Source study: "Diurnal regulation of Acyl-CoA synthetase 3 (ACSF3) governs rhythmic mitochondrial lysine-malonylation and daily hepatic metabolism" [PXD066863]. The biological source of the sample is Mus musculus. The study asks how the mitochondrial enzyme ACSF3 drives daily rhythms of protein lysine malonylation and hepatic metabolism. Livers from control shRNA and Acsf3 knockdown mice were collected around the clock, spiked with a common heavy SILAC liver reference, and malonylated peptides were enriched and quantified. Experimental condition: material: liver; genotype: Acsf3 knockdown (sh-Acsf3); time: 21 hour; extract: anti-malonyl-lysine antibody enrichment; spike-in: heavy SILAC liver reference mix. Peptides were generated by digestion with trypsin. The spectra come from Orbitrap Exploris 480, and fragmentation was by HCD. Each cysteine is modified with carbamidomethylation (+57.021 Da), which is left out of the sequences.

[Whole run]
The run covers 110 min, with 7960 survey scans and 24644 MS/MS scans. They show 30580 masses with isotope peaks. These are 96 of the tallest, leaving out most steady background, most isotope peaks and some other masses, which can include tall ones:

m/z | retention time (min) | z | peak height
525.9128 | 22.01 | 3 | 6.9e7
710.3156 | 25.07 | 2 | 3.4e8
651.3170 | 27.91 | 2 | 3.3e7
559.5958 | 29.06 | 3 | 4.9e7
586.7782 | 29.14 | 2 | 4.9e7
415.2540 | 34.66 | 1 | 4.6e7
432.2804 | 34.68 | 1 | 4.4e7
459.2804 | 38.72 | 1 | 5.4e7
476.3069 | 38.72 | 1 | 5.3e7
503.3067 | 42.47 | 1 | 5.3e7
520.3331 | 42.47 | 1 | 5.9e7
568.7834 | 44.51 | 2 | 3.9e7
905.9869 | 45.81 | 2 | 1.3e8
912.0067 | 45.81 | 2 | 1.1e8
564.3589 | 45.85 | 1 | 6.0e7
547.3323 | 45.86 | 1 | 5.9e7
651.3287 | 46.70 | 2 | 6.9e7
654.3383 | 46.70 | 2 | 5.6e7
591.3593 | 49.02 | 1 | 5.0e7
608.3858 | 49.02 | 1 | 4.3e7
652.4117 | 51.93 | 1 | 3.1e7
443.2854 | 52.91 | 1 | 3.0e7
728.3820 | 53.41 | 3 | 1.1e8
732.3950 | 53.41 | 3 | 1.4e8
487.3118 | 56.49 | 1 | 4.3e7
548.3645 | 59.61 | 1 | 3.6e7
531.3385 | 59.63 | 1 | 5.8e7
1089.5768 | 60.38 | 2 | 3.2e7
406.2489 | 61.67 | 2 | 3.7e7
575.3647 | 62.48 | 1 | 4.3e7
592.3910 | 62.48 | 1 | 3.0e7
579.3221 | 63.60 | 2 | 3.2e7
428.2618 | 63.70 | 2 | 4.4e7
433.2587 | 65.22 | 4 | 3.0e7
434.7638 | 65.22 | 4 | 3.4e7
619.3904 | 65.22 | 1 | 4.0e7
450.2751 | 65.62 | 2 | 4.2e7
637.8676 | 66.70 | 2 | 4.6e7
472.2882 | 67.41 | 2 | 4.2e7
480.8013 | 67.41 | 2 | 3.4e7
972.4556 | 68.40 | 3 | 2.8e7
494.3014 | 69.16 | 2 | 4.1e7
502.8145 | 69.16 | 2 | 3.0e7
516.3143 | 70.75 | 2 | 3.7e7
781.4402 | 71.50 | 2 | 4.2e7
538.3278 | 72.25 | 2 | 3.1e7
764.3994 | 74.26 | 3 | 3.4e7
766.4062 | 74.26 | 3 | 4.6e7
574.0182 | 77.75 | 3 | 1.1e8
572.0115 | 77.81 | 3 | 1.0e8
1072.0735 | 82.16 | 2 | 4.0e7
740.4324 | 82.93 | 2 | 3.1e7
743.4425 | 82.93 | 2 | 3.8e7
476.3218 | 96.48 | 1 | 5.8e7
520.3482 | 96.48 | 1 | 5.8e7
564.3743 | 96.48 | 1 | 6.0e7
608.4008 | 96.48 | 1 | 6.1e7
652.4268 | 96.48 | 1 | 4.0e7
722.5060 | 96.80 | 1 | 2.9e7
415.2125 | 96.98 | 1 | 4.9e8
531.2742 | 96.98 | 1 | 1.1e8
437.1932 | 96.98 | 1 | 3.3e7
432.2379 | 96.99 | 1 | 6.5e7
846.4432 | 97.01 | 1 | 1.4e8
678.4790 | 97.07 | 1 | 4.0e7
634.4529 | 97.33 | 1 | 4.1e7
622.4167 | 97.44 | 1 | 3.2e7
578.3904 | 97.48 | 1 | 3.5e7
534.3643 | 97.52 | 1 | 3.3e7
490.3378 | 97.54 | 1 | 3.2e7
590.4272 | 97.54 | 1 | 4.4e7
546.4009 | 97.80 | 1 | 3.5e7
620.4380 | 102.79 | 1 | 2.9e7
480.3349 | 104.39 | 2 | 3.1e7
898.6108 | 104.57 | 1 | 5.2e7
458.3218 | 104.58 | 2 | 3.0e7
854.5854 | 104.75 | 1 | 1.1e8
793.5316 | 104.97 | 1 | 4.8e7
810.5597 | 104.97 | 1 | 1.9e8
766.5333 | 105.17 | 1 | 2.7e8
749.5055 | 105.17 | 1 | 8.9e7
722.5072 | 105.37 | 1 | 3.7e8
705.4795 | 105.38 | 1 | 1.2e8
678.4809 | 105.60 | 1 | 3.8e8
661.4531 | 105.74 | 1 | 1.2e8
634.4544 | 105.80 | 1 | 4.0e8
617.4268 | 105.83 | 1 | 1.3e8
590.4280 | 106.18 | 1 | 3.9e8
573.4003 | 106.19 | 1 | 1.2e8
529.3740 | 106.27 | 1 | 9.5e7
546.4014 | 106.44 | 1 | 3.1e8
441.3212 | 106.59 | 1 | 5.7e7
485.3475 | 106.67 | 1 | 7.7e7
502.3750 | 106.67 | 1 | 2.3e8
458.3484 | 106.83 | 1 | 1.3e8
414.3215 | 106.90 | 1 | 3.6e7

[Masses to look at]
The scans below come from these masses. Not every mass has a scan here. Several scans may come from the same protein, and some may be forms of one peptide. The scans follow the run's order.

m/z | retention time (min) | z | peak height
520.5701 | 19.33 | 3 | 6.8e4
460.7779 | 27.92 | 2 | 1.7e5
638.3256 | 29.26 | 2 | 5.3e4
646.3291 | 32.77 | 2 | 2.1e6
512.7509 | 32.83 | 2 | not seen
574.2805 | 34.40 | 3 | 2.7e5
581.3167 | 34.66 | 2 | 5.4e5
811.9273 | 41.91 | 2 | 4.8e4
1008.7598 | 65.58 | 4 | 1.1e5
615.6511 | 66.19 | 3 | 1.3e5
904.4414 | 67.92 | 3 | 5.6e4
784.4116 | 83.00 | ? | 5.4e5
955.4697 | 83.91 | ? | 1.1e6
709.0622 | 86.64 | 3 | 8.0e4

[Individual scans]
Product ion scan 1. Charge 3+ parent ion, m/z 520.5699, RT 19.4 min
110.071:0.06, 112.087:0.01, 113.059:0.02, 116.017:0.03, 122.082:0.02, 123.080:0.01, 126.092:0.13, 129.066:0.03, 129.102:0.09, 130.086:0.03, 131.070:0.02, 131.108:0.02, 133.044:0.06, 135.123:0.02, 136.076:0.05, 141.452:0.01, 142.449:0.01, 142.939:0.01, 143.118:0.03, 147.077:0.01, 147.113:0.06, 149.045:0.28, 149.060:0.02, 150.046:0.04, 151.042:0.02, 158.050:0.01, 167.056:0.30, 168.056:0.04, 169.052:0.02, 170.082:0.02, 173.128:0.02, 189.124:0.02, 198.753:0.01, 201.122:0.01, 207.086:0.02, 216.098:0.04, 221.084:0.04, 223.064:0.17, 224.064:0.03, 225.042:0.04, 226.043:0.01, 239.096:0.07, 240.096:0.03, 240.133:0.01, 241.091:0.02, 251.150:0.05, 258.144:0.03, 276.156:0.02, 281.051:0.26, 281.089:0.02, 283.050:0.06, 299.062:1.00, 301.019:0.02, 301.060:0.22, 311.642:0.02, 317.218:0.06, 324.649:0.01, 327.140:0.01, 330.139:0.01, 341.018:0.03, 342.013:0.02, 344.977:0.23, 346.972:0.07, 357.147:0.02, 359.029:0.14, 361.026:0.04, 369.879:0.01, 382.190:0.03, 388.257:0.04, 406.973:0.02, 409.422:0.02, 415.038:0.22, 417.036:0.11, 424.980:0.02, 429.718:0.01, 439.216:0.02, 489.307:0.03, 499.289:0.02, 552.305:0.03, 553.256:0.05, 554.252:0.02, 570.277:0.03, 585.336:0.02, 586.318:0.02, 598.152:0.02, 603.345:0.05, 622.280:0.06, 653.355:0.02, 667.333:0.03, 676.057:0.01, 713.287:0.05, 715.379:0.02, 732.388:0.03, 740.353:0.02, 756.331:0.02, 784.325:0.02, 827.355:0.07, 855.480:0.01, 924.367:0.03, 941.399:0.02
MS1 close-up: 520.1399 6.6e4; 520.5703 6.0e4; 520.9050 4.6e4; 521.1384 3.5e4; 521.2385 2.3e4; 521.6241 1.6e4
Putative IDs:
1. IHMGNCAENTAK[+86.0004]K | fairly high
Fragment matches:
- 129.102: y1-H2O
- 133.044: Imm-C(cam)
- 147.113: y1
- 110.071: Imm-H
- 251.150: b2
- 713.287: b6
- 553.256: b5
- 130.086: y1-NH3
- 382.190: b3
- 258.144: y4-H2O++
- 439.216: b4
- 756.331: a7
- 784.325: b7
- 357.147: b6++

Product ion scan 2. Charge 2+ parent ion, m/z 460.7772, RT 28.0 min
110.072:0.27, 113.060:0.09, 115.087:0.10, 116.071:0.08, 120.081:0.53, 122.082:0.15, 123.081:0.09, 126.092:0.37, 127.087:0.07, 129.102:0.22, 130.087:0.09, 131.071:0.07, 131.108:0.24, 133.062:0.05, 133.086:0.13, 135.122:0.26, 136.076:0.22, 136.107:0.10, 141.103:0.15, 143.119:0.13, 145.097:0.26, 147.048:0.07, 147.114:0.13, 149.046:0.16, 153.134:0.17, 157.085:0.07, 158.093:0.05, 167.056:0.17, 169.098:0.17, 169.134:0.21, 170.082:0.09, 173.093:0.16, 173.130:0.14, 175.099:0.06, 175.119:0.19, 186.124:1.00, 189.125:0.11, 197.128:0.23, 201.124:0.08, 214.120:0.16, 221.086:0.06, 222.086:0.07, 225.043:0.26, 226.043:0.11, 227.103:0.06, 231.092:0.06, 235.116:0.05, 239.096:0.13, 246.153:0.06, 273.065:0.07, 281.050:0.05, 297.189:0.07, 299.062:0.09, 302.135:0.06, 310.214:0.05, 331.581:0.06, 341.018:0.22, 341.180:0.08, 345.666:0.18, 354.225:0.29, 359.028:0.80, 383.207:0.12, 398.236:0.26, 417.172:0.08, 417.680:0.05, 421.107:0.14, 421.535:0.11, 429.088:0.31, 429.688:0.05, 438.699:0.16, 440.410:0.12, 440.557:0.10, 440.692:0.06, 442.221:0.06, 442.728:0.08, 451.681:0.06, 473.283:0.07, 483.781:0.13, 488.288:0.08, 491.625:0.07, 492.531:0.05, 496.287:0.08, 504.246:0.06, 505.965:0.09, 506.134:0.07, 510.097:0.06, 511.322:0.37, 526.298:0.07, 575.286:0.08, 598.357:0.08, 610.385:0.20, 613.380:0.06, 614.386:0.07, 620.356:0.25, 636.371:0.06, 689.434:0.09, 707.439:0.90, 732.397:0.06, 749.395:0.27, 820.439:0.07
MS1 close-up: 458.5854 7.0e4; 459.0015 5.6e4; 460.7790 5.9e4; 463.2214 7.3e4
Putative IDs:
1. NVPVITGSK[+6.0201] | high
Fragment matches:
- 186.124: a2
- 707.439: y7
- 511.322: y5
- 354.225: y7++
- 398.236: y4
- 135.122: y1-H2O
- 610.385: y6
- 153.134: y1
- 214.120: b2
- 136.107: y1-NH3
- 689.434: y7-H2O
- 297.189: y3
- 310.214: int. PVI

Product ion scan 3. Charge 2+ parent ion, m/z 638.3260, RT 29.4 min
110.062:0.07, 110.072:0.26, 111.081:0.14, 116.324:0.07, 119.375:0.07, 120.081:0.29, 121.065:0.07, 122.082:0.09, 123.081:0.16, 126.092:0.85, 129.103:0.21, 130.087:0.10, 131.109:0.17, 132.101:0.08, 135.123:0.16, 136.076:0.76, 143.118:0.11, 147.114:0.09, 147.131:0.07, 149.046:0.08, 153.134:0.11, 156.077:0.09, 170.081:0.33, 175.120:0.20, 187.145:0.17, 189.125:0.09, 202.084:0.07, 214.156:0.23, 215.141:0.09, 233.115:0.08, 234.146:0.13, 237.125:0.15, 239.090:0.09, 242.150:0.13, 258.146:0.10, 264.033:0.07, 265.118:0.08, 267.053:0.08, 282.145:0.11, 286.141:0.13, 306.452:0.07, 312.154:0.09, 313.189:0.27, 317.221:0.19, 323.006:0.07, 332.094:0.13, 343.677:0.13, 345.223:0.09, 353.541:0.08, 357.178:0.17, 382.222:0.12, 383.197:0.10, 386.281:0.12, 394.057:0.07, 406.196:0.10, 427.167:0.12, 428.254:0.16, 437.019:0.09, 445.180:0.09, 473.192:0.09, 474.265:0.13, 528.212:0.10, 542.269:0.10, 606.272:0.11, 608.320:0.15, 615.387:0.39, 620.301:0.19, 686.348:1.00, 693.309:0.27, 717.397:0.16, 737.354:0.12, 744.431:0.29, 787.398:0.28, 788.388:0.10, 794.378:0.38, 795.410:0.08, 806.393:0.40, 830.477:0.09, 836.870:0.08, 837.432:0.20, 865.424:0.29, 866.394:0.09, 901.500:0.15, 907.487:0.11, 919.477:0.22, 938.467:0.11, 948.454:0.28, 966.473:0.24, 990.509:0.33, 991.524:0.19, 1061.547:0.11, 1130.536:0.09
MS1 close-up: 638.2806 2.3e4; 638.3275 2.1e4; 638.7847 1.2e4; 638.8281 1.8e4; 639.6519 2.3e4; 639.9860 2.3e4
Putative IDs:
1. K[+86.0004]AAIISAEGDSK | high
Fragment matches:
- 806.393: y8
- 990.509: y10
- 693.309: y7
- 919.477: y9
- 129.103: y1-H2O
- 357.178: b3
- 234.146: y2
- 286.141: b2
- 606.272: y6
- 1061.547: y11
- 788.388: y8-H2O
- 130.087: y1-NH3
- 258.146: a2
- 406.196: y4
- 147.114: y1

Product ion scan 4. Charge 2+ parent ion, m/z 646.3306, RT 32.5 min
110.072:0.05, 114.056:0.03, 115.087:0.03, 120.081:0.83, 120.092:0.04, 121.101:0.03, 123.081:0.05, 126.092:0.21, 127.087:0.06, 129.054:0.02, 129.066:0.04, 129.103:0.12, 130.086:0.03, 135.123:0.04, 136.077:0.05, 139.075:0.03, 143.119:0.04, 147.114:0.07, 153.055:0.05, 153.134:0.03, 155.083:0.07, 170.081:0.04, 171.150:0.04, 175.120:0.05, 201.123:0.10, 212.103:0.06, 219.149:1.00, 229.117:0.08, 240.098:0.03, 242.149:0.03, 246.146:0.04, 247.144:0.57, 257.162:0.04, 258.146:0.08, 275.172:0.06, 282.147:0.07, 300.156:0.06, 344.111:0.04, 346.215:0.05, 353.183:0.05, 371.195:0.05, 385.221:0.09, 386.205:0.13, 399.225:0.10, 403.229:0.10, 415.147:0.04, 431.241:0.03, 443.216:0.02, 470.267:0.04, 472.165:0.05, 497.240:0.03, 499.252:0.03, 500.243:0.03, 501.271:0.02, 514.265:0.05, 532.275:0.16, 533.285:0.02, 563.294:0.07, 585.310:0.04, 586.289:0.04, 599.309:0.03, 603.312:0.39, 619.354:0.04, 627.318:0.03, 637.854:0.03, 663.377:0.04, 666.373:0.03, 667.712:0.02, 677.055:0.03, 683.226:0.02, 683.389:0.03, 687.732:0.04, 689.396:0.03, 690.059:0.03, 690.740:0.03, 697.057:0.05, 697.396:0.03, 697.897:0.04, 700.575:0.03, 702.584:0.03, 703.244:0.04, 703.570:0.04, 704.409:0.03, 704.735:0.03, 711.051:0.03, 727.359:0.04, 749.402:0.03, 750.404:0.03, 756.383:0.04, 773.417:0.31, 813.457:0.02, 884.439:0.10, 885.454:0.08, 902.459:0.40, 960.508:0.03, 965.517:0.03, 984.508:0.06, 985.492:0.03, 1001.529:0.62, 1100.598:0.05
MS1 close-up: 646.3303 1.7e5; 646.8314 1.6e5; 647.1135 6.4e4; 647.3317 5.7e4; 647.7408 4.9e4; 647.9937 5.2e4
Putative IDs:
1. FVVEK[+86.0004]AEQQK | high
Fragment matches:
- 219.149: a2
- 120.081: Imm-F
- 247.144: b2
- 603.312: y5
- 532.275: y4
- 386.205: y3-NH3
- 129.103: y1-H2O
- 403.229: y3
- 201.123: int. VE-CO
- 385.221: y3-H2O
- 229.117: int. VE
- 258.146: y2-NH3
- 147.114: y1
- 275.172: y2
- 346.215: b3
- 514.265: y4-H2O
- 257.162: y2-H2O
- 586.289: y5-NH3
- 585.310: y5-H2O
- 130.086: y1-NH3
- 500.243: b8-H2O++
- 443.216: int. VEK[+86.0004]

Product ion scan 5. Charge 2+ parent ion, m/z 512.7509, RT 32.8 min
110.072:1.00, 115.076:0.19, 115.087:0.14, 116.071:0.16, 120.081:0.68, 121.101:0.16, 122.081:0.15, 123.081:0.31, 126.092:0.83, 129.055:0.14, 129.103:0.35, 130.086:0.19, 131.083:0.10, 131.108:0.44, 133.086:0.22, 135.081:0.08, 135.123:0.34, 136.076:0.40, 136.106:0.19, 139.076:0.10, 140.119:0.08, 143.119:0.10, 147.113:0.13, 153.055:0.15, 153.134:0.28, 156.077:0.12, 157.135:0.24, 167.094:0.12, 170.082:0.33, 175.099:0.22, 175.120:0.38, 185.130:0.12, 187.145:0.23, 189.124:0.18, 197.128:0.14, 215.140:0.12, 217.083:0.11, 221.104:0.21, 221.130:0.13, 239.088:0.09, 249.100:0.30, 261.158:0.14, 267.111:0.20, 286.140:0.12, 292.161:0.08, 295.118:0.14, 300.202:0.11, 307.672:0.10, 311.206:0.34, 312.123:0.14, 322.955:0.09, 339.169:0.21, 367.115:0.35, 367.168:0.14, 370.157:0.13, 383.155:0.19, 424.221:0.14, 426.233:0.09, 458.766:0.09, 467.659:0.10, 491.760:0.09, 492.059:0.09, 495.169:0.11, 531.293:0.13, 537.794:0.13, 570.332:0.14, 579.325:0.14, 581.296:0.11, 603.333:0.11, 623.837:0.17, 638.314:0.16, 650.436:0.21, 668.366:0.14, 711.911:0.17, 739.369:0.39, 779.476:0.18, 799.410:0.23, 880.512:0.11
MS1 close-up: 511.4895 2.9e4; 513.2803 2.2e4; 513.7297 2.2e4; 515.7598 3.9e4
Putative IDs:
1. DGLTDVYNK | fairly high
Fragment matches:
- 136.076: Imm-Y
- 739.369: y6
- 129.103: y1-H2O
- 130.086: y1-NH3
- 638.314: y5
- 261.158: y2
- 424.221: y3
- 147.113: y1
- 286.140: b3

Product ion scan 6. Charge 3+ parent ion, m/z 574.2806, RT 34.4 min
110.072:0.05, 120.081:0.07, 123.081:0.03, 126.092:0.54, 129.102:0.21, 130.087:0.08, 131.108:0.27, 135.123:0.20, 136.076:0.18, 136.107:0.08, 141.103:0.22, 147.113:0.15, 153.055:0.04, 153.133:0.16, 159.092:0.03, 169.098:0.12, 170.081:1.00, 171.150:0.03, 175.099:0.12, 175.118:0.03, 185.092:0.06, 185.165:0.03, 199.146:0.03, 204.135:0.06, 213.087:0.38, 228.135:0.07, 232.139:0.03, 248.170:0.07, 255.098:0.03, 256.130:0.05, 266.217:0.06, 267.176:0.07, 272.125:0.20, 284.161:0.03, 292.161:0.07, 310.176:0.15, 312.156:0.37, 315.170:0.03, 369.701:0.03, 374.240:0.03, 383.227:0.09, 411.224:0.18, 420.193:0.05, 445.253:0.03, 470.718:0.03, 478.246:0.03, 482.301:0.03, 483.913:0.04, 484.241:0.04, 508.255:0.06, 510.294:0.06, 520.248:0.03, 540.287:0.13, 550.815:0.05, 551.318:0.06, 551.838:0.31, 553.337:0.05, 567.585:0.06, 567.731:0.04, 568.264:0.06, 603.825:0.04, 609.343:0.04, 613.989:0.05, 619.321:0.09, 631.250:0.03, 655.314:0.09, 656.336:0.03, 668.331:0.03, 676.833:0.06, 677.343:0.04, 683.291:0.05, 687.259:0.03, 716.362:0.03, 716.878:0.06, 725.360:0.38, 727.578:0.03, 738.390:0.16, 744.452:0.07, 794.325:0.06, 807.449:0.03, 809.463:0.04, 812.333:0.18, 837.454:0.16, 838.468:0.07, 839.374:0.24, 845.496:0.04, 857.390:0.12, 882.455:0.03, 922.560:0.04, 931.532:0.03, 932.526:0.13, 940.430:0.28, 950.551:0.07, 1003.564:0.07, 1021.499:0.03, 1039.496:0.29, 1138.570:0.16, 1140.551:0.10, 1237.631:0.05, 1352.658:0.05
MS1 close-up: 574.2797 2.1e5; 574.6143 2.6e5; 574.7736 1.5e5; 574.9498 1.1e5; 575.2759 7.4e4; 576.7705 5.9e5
Putative IDs:
1. GK[+86.0004]PDVVVKEDEEYK | high
Fragment matches:
- 725.360: y12++
- 312.156: int. PDV
- 1039.496: y8
- 940.430: y7
- 129.102: y1-H2O
- 272.125: b2
- 136.076: Imm-Y
- 812.333: y6
- 411.224: int. PDVV
- 1138.570: y9
- 310.176: y2
- 147.113: y1
- 619.321: y10++
- 130.087: y1-NH3
- 185.092: b3++
- 510.294: int. PDVVV
- 794.325: y6-H2O
- 676.833: y11++
- 568.264: y4
- 1352.658: y11
- 683.291: y5
- 1237.631: y10
- 483.913: y12+++
- 520.248: y8++
- 716.362: y12-H2O++
- 255.098: b2-NH3
- 470.718: y7++

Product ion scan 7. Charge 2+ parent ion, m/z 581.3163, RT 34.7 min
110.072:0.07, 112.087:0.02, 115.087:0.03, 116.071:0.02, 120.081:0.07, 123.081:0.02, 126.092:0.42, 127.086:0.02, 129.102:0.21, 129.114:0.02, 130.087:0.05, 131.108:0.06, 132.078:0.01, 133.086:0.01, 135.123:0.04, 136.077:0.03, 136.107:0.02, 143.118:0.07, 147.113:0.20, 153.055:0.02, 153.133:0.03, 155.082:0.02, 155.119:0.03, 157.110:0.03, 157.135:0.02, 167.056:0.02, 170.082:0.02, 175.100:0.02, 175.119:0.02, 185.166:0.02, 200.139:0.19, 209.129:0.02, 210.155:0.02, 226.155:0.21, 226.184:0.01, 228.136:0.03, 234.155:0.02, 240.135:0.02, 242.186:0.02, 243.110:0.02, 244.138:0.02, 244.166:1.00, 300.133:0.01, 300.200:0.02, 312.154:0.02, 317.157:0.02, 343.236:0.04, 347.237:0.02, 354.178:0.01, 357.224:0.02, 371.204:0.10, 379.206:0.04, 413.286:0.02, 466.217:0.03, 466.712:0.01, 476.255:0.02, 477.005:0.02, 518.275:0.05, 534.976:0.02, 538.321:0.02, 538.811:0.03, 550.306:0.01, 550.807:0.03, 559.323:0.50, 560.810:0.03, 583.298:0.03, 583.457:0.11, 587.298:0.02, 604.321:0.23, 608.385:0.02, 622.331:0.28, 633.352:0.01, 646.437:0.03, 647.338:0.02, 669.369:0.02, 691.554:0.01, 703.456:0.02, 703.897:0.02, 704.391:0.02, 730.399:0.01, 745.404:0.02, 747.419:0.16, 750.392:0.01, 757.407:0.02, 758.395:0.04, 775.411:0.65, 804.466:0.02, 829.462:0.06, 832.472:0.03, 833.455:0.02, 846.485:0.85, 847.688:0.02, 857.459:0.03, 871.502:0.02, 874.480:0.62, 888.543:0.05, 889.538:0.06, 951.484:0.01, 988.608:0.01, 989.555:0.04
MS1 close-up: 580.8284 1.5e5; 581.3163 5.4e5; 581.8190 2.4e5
Putative IDs:
1. RVDFSK[+86.0004]VPK | medium
Fragment matches:
- 244.166: y2
- 129.102: y1-H2O
- 226.155: y2-H2O
- 147.113: y1
- 371.204: b3
- 120.081: Imm-F
- 130.087: y1-NH3
- 518.275: b4
- 343.236: y3
- 587.298: b5-H2O
- 112.087: Imm-R-NH3
- 129.114: a1
- 354.178: b3-NH3

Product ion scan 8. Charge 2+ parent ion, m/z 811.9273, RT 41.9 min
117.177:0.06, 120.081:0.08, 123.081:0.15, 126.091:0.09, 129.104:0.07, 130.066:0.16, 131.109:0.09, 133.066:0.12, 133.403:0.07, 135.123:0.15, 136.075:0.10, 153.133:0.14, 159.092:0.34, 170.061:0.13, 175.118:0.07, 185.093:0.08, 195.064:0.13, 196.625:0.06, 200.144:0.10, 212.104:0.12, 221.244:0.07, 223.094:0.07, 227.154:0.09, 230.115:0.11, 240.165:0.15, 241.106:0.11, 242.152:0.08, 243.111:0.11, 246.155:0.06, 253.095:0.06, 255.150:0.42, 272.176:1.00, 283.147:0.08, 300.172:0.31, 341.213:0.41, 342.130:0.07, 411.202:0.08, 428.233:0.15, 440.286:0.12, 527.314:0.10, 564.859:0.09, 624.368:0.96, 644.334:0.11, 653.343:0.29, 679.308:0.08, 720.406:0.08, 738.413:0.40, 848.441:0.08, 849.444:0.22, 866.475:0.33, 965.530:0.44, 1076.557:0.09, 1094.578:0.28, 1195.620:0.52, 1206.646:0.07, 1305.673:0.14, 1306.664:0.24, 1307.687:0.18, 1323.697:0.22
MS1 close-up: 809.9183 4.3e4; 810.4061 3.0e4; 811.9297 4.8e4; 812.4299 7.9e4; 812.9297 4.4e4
Putative IDs:
1. WLQTEVQNPSVTSK[+6.0201] | high
Fragment matches:
- 272.176: a2
- 624.368: y6
- 1195.620: y11
- 965.530: y9
- 341.213: y3
- 738.413: y7
- 159.092: Imm-W
- 866.475: y8
- 300.172: b2
- 653.343: y12-H2O++
- 1094.578: y10
- 1306.664: y12-NH3
- 849.444: y8-NH3
- 1323.697: y12
- 240.165: y2
- 135.123: y1-H2O
- 428.233: b3
- 153.133: y1
- 1305.673: y12-H2O
- 212.104: int. NP
- 440.286: y4
- 243.111: int. QN
- 230.115: int. QT
- 527.314: y5
- 1076.557: y10-H2O
- 185.093: int. PS
- 411.202: b3-NH3
- 242.152: int. LQ
- 848.441: y8-H2O
- 720.406: y7-H2O

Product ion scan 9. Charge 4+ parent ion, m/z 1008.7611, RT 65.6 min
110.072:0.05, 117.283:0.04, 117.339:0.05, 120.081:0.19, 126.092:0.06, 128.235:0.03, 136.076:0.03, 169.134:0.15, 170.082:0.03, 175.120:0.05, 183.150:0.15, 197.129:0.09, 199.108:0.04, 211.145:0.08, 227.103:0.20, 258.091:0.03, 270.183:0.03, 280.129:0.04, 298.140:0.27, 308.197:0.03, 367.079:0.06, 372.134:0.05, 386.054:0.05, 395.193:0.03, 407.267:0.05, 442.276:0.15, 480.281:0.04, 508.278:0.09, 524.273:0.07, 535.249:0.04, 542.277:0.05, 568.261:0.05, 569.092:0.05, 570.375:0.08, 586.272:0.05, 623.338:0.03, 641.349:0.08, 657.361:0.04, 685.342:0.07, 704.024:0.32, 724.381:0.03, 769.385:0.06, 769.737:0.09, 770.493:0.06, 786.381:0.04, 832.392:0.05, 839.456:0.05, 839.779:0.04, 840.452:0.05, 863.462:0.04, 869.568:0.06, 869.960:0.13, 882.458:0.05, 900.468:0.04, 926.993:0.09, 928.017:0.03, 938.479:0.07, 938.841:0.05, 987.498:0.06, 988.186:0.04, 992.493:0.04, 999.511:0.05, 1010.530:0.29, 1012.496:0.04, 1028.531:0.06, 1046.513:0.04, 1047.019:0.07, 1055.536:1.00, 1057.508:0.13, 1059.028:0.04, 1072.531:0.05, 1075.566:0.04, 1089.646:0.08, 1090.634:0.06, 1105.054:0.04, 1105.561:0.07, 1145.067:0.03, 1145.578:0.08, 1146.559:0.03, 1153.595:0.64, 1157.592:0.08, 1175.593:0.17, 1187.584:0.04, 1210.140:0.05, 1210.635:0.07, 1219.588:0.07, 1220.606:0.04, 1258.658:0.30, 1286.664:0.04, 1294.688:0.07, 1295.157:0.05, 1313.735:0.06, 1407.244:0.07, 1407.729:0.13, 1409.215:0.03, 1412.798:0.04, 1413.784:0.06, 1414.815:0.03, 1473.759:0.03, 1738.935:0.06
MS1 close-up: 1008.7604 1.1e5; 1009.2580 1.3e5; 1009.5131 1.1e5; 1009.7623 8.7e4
Putative IDs:
1. ELEK[+86.0004]VTGTQFPEAPLPVPCNPNDVSHGYVTVKPGIR | high
Fragment matches:
- 1055.536: y19++
- 1153.595: y21++
- 704.024: y19+++
- 1258.658: y23++
- 1010.530: b18++
- 298.140: int. PEA
- 227.103: int. PE
- 120.081: Imm-F
- 442.276: y4
- 183.150: int. PL-CO
- 169.134: int. PV-CO
- 869.960: y16++
- 197.129: int. PV
- 508.278: int. PEAPL
- 926.993: y17++
- 1089.646: y10
- 211.145: int. PL
- 1145.578: y21-NH3++ isotope
- 570.375: y5
- 1210.635: y22++ isotope
- 1219.588: b10
- 685.342: b5
- 1047.019: y19-NH3++
- 938.479: y26+++
- 1407.244: y26++
- 1105.561: y20++ isotope
- 769.385: y21+++
- 1313.735: y12
- 770.493: y7
- 987.498: y27+++
- 1738.935: y16
- 869.568: y8
- 407.267: int. PLPV
- 372.134: int. PCN
- 586.272: b4
- 110.072: Imm-H
- 175.120: y1
- 568.261: b4-H2O
- 1072.531: b9
- 1210.140: y22++
- 839.456: y23+++
- 657.361: y12++
- 199.108: int. PE-CO
- 1412.798: y13
- 1105.054: y20++
- 786.381: b6
- 1286.664: b35+++
- 1187.584: b21-NH3++
- 280.129: int. PEA-H2O
- 1046.513: y19-H2O++
- 1145.067: y21-NH3++
- 136.076: Imm-Y
- 395.193: int. PEAP
- 308.197: int. PLP
- 258.091: int. PC

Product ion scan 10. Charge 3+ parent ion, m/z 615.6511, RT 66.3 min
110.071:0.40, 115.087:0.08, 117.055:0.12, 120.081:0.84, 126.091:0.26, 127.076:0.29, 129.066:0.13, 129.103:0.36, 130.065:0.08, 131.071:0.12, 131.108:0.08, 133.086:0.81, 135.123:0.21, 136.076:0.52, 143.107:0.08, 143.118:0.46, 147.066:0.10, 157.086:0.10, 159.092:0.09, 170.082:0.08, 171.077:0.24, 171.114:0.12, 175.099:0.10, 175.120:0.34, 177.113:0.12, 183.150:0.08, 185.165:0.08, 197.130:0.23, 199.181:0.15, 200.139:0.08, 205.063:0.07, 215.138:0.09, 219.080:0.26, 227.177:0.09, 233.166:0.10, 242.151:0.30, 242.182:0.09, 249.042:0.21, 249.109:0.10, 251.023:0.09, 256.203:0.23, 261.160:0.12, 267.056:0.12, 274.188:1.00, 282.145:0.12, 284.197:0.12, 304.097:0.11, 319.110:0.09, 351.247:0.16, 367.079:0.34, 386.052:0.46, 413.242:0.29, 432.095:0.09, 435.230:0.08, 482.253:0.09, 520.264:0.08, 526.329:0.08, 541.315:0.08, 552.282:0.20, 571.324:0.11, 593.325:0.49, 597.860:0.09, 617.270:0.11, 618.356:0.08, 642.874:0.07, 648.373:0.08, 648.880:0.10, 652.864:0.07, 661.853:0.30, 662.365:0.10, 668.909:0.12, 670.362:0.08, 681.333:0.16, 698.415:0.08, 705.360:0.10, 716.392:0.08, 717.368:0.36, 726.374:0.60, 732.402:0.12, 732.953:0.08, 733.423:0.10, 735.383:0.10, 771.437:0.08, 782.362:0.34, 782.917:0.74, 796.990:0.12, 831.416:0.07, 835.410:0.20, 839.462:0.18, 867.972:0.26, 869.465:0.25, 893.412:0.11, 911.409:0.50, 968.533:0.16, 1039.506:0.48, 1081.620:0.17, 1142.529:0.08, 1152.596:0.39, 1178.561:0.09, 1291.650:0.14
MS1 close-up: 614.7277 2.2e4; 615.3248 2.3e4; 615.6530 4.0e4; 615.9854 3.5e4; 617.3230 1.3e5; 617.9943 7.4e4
Putative IDs:
1. DMGM[+15.9949]VTILVHNTASALR | fairly high
2. DM[+15.9949]GMVTILVHNTASALR | very low
Fragment matches for the first candidate:
- 110.071: Imm-H
- 175.120: y1
- 219.080: a2
- 869.465: y8
- 1081.620: y10
- 968.533: y9
- 732.402: y7
- 304.097: b3
- 648.880: y12++ isotope
- 597.860: y11++
- 771.437: y14++
- 648.373: y12++
- 541.315: y10++
- 618.356: y6
- 435.230: y8++

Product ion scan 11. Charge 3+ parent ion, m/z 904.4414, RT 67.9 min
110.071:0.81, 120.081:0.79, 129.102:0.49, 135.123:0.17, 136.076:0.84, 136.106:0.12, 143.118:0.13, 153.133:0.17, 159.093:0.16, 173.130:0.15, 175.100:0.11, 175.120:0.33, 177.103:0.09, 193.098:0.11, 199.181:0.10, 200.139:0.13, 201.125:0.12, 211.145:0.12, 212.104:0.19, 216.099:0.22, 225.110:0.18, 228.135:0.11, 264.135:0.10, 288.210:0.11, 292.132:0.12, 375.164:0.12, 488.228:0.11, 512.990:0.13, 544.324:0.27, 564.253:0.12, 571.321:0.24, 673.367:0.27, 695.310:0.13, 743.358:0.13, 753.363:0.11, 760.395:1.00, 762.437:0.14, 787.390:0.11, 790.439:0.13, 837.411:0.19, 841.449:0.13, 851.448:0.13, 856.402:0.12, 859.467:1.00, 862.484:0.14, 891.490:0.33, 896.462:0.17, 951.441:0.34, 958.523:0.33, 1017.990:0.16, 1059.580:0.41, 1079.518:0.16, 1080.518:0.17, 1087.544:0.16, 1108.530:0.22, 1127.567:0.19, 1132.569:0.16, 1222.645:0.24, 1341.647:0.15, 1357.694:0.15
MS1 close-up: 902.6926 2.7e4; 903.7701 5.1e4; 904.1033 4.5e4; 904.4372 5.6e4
Putative IDs:
1. SIYHFM[+15.9949]GVSSFSQYTVVSEANLAR as its M+2 isotope | fairly high
Fragment matches:
- 760.395: y7
- 859.467: y8
- 136.076: Imm-Y
- 110.071: Imm-H
- 120.081: Imm-F
- 1059.580: y10
- 951.441: b8
- 958.523: y9
- 175.120: y1
- 673.367: y6
- 544.324: y5
- 1222.645: y11
- 216.099: int. SQ
- 173.130: a2
- 841.449: y8-H2O
- 200.139: int. NL-CO
- 292.132: int. QY
- 201.125: b2
- 228.135: int. NL
- 264.135: int. QY-CO

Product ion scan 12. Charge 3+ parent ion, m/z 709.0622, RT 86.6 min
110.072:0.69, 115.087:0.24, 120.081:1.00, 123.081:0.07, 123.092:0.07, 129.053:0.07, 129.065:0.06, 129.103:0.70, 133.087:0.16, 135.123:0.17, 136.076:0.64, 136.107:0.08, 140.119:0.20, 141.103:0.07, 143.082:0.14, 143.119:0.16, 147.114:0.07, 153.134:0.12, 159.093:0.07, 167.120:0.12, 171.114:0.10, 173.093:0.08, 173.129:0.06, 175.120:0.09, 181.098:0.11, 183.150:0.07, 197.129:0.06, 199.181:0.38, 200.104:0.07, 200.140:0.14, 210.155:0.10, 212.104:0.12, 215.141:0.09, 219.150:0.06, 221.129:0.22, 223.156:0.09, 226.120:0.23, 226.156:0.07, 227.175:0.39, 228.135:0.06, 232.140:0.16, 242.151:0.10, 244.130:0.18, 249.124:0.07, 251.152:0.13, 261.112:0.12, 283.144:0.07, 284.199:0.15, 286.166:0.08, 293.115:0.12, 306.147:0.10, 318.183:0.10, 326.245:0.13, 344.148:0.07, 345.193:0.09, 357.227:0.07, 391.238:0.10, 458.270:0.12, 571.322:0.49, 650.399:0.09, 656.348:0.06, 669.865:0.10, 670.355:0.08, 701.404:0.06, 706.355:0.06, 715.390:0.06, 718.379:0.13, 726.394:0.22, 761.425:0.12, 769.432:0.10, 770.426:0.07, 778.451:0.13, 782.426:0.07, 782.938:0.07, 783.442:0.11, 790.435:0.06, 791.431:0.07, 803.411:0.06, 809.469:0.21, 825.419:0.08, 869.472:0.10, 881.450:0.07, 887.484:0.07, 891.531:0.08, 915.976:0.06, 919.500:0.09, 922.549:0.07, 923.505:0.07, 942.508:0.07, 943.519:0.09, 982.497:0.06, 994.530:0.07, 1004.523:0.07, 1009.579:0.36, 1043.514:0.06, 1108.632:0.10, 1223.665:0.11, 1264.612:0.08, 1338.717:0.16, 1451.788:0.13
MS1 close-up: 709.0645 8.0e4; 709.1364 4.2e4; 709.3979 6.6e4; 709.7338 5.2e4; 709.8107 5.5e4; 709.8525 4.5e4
Putative IDs:
1. AATFGLILDDVSLTHLTFGK[+6.0201] | high
Fragment matches:
- 120.081: Imm-F
- 110.072: Imm-H
- 1009.579: y9
- 115.087: a2
- 226.120: b3-H2O
- 221.129: y4-NH3++
- 726.394: y13++
- 809.469: y7
- 244.130: b3
- 135.123: y1-H2O
- 1338.717: y12
- 284.199: int. GLI
- 143.082: b2
- 1451.788: y13
- 153.134: y1
- 458.270: y4
- 783.442: y14++ isotope
- 1223.665: y11
- 318.183: int. FGL
- 669.865: y12++
- 306.147: int. TFG
- 1108.632: y10
- 210.155: y2
- 136.107: y1-NH3
- 344.148: int. LDD
- 782.938: y14++
- 357.227: y3
- 922.549: y8

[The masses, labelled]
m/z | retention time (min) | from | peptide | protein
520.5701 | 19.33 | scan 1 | IHMGNCAENTAK[+86.0004]K | Acat1
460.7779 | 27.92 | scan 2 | NVPVITGSK[+6.0201] | Phb1
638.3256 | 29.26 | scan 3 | K[+86.0004]AAIISAEGDSK | Phb1
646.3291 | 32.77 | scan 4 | FVVEK[+86.0004]AEQQK | Phb1
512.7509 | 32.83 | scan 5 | DGLTDVYNK | Acat1
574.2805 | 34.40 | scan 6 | GK[+86.0004]PDVVVKEDEEYK | Acat1
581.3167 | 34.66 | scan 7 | RVDFSK[+86.0004]VPK (uncertain) | Acat1, if the peptide is right
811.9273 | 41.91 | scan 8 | WLQTEVQNPSVTSK[+6.0201] | Ephx2
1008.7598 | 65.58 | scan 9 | ELEK[+86.0004]VTGTQFPEAPLPVPCNPNDVSHGYVTVKPGIR | Ephx2
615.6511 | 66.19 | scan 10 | DMGM[+15.9949]VTILVHNTASALR (site uncertain) | Ephx2
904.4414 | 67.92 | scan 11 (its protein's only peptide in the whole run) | SIYHFM[+15.9949]GVSSFSQYTVVSEANLAR as its M+2 isotope | Adh4 (rests on one peptide)
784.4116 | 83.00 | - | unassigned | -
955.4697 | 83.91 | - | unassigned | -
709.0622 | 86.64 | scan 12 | AATFGLILDDVSLTHLTFGK[+6.0201] | Phb1

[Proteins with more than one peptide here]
- Scans 1, 5 and 6: 3 peptides of Acetyl-CoA acetyltransferase, mitochondrial (Acat1, Q8QZT1). These scans cover residues 179-200 and 241-254 of its 424 residues. Scan 7 may belong here too.
- Scans 2, 3, 4 and 12: 4 peptides of Prohibitin 1 (Phb1, P67778). These scans cover residues 75-83, 158-177 and 198-219 of its 272 residues.
- Scans 8, 9 and 10: 3 peptides of Bifunctional epoxide hydrolase 2 (Ephx2, P34914). These scans cover residues 195-247 and 540-553 of its 554 residues.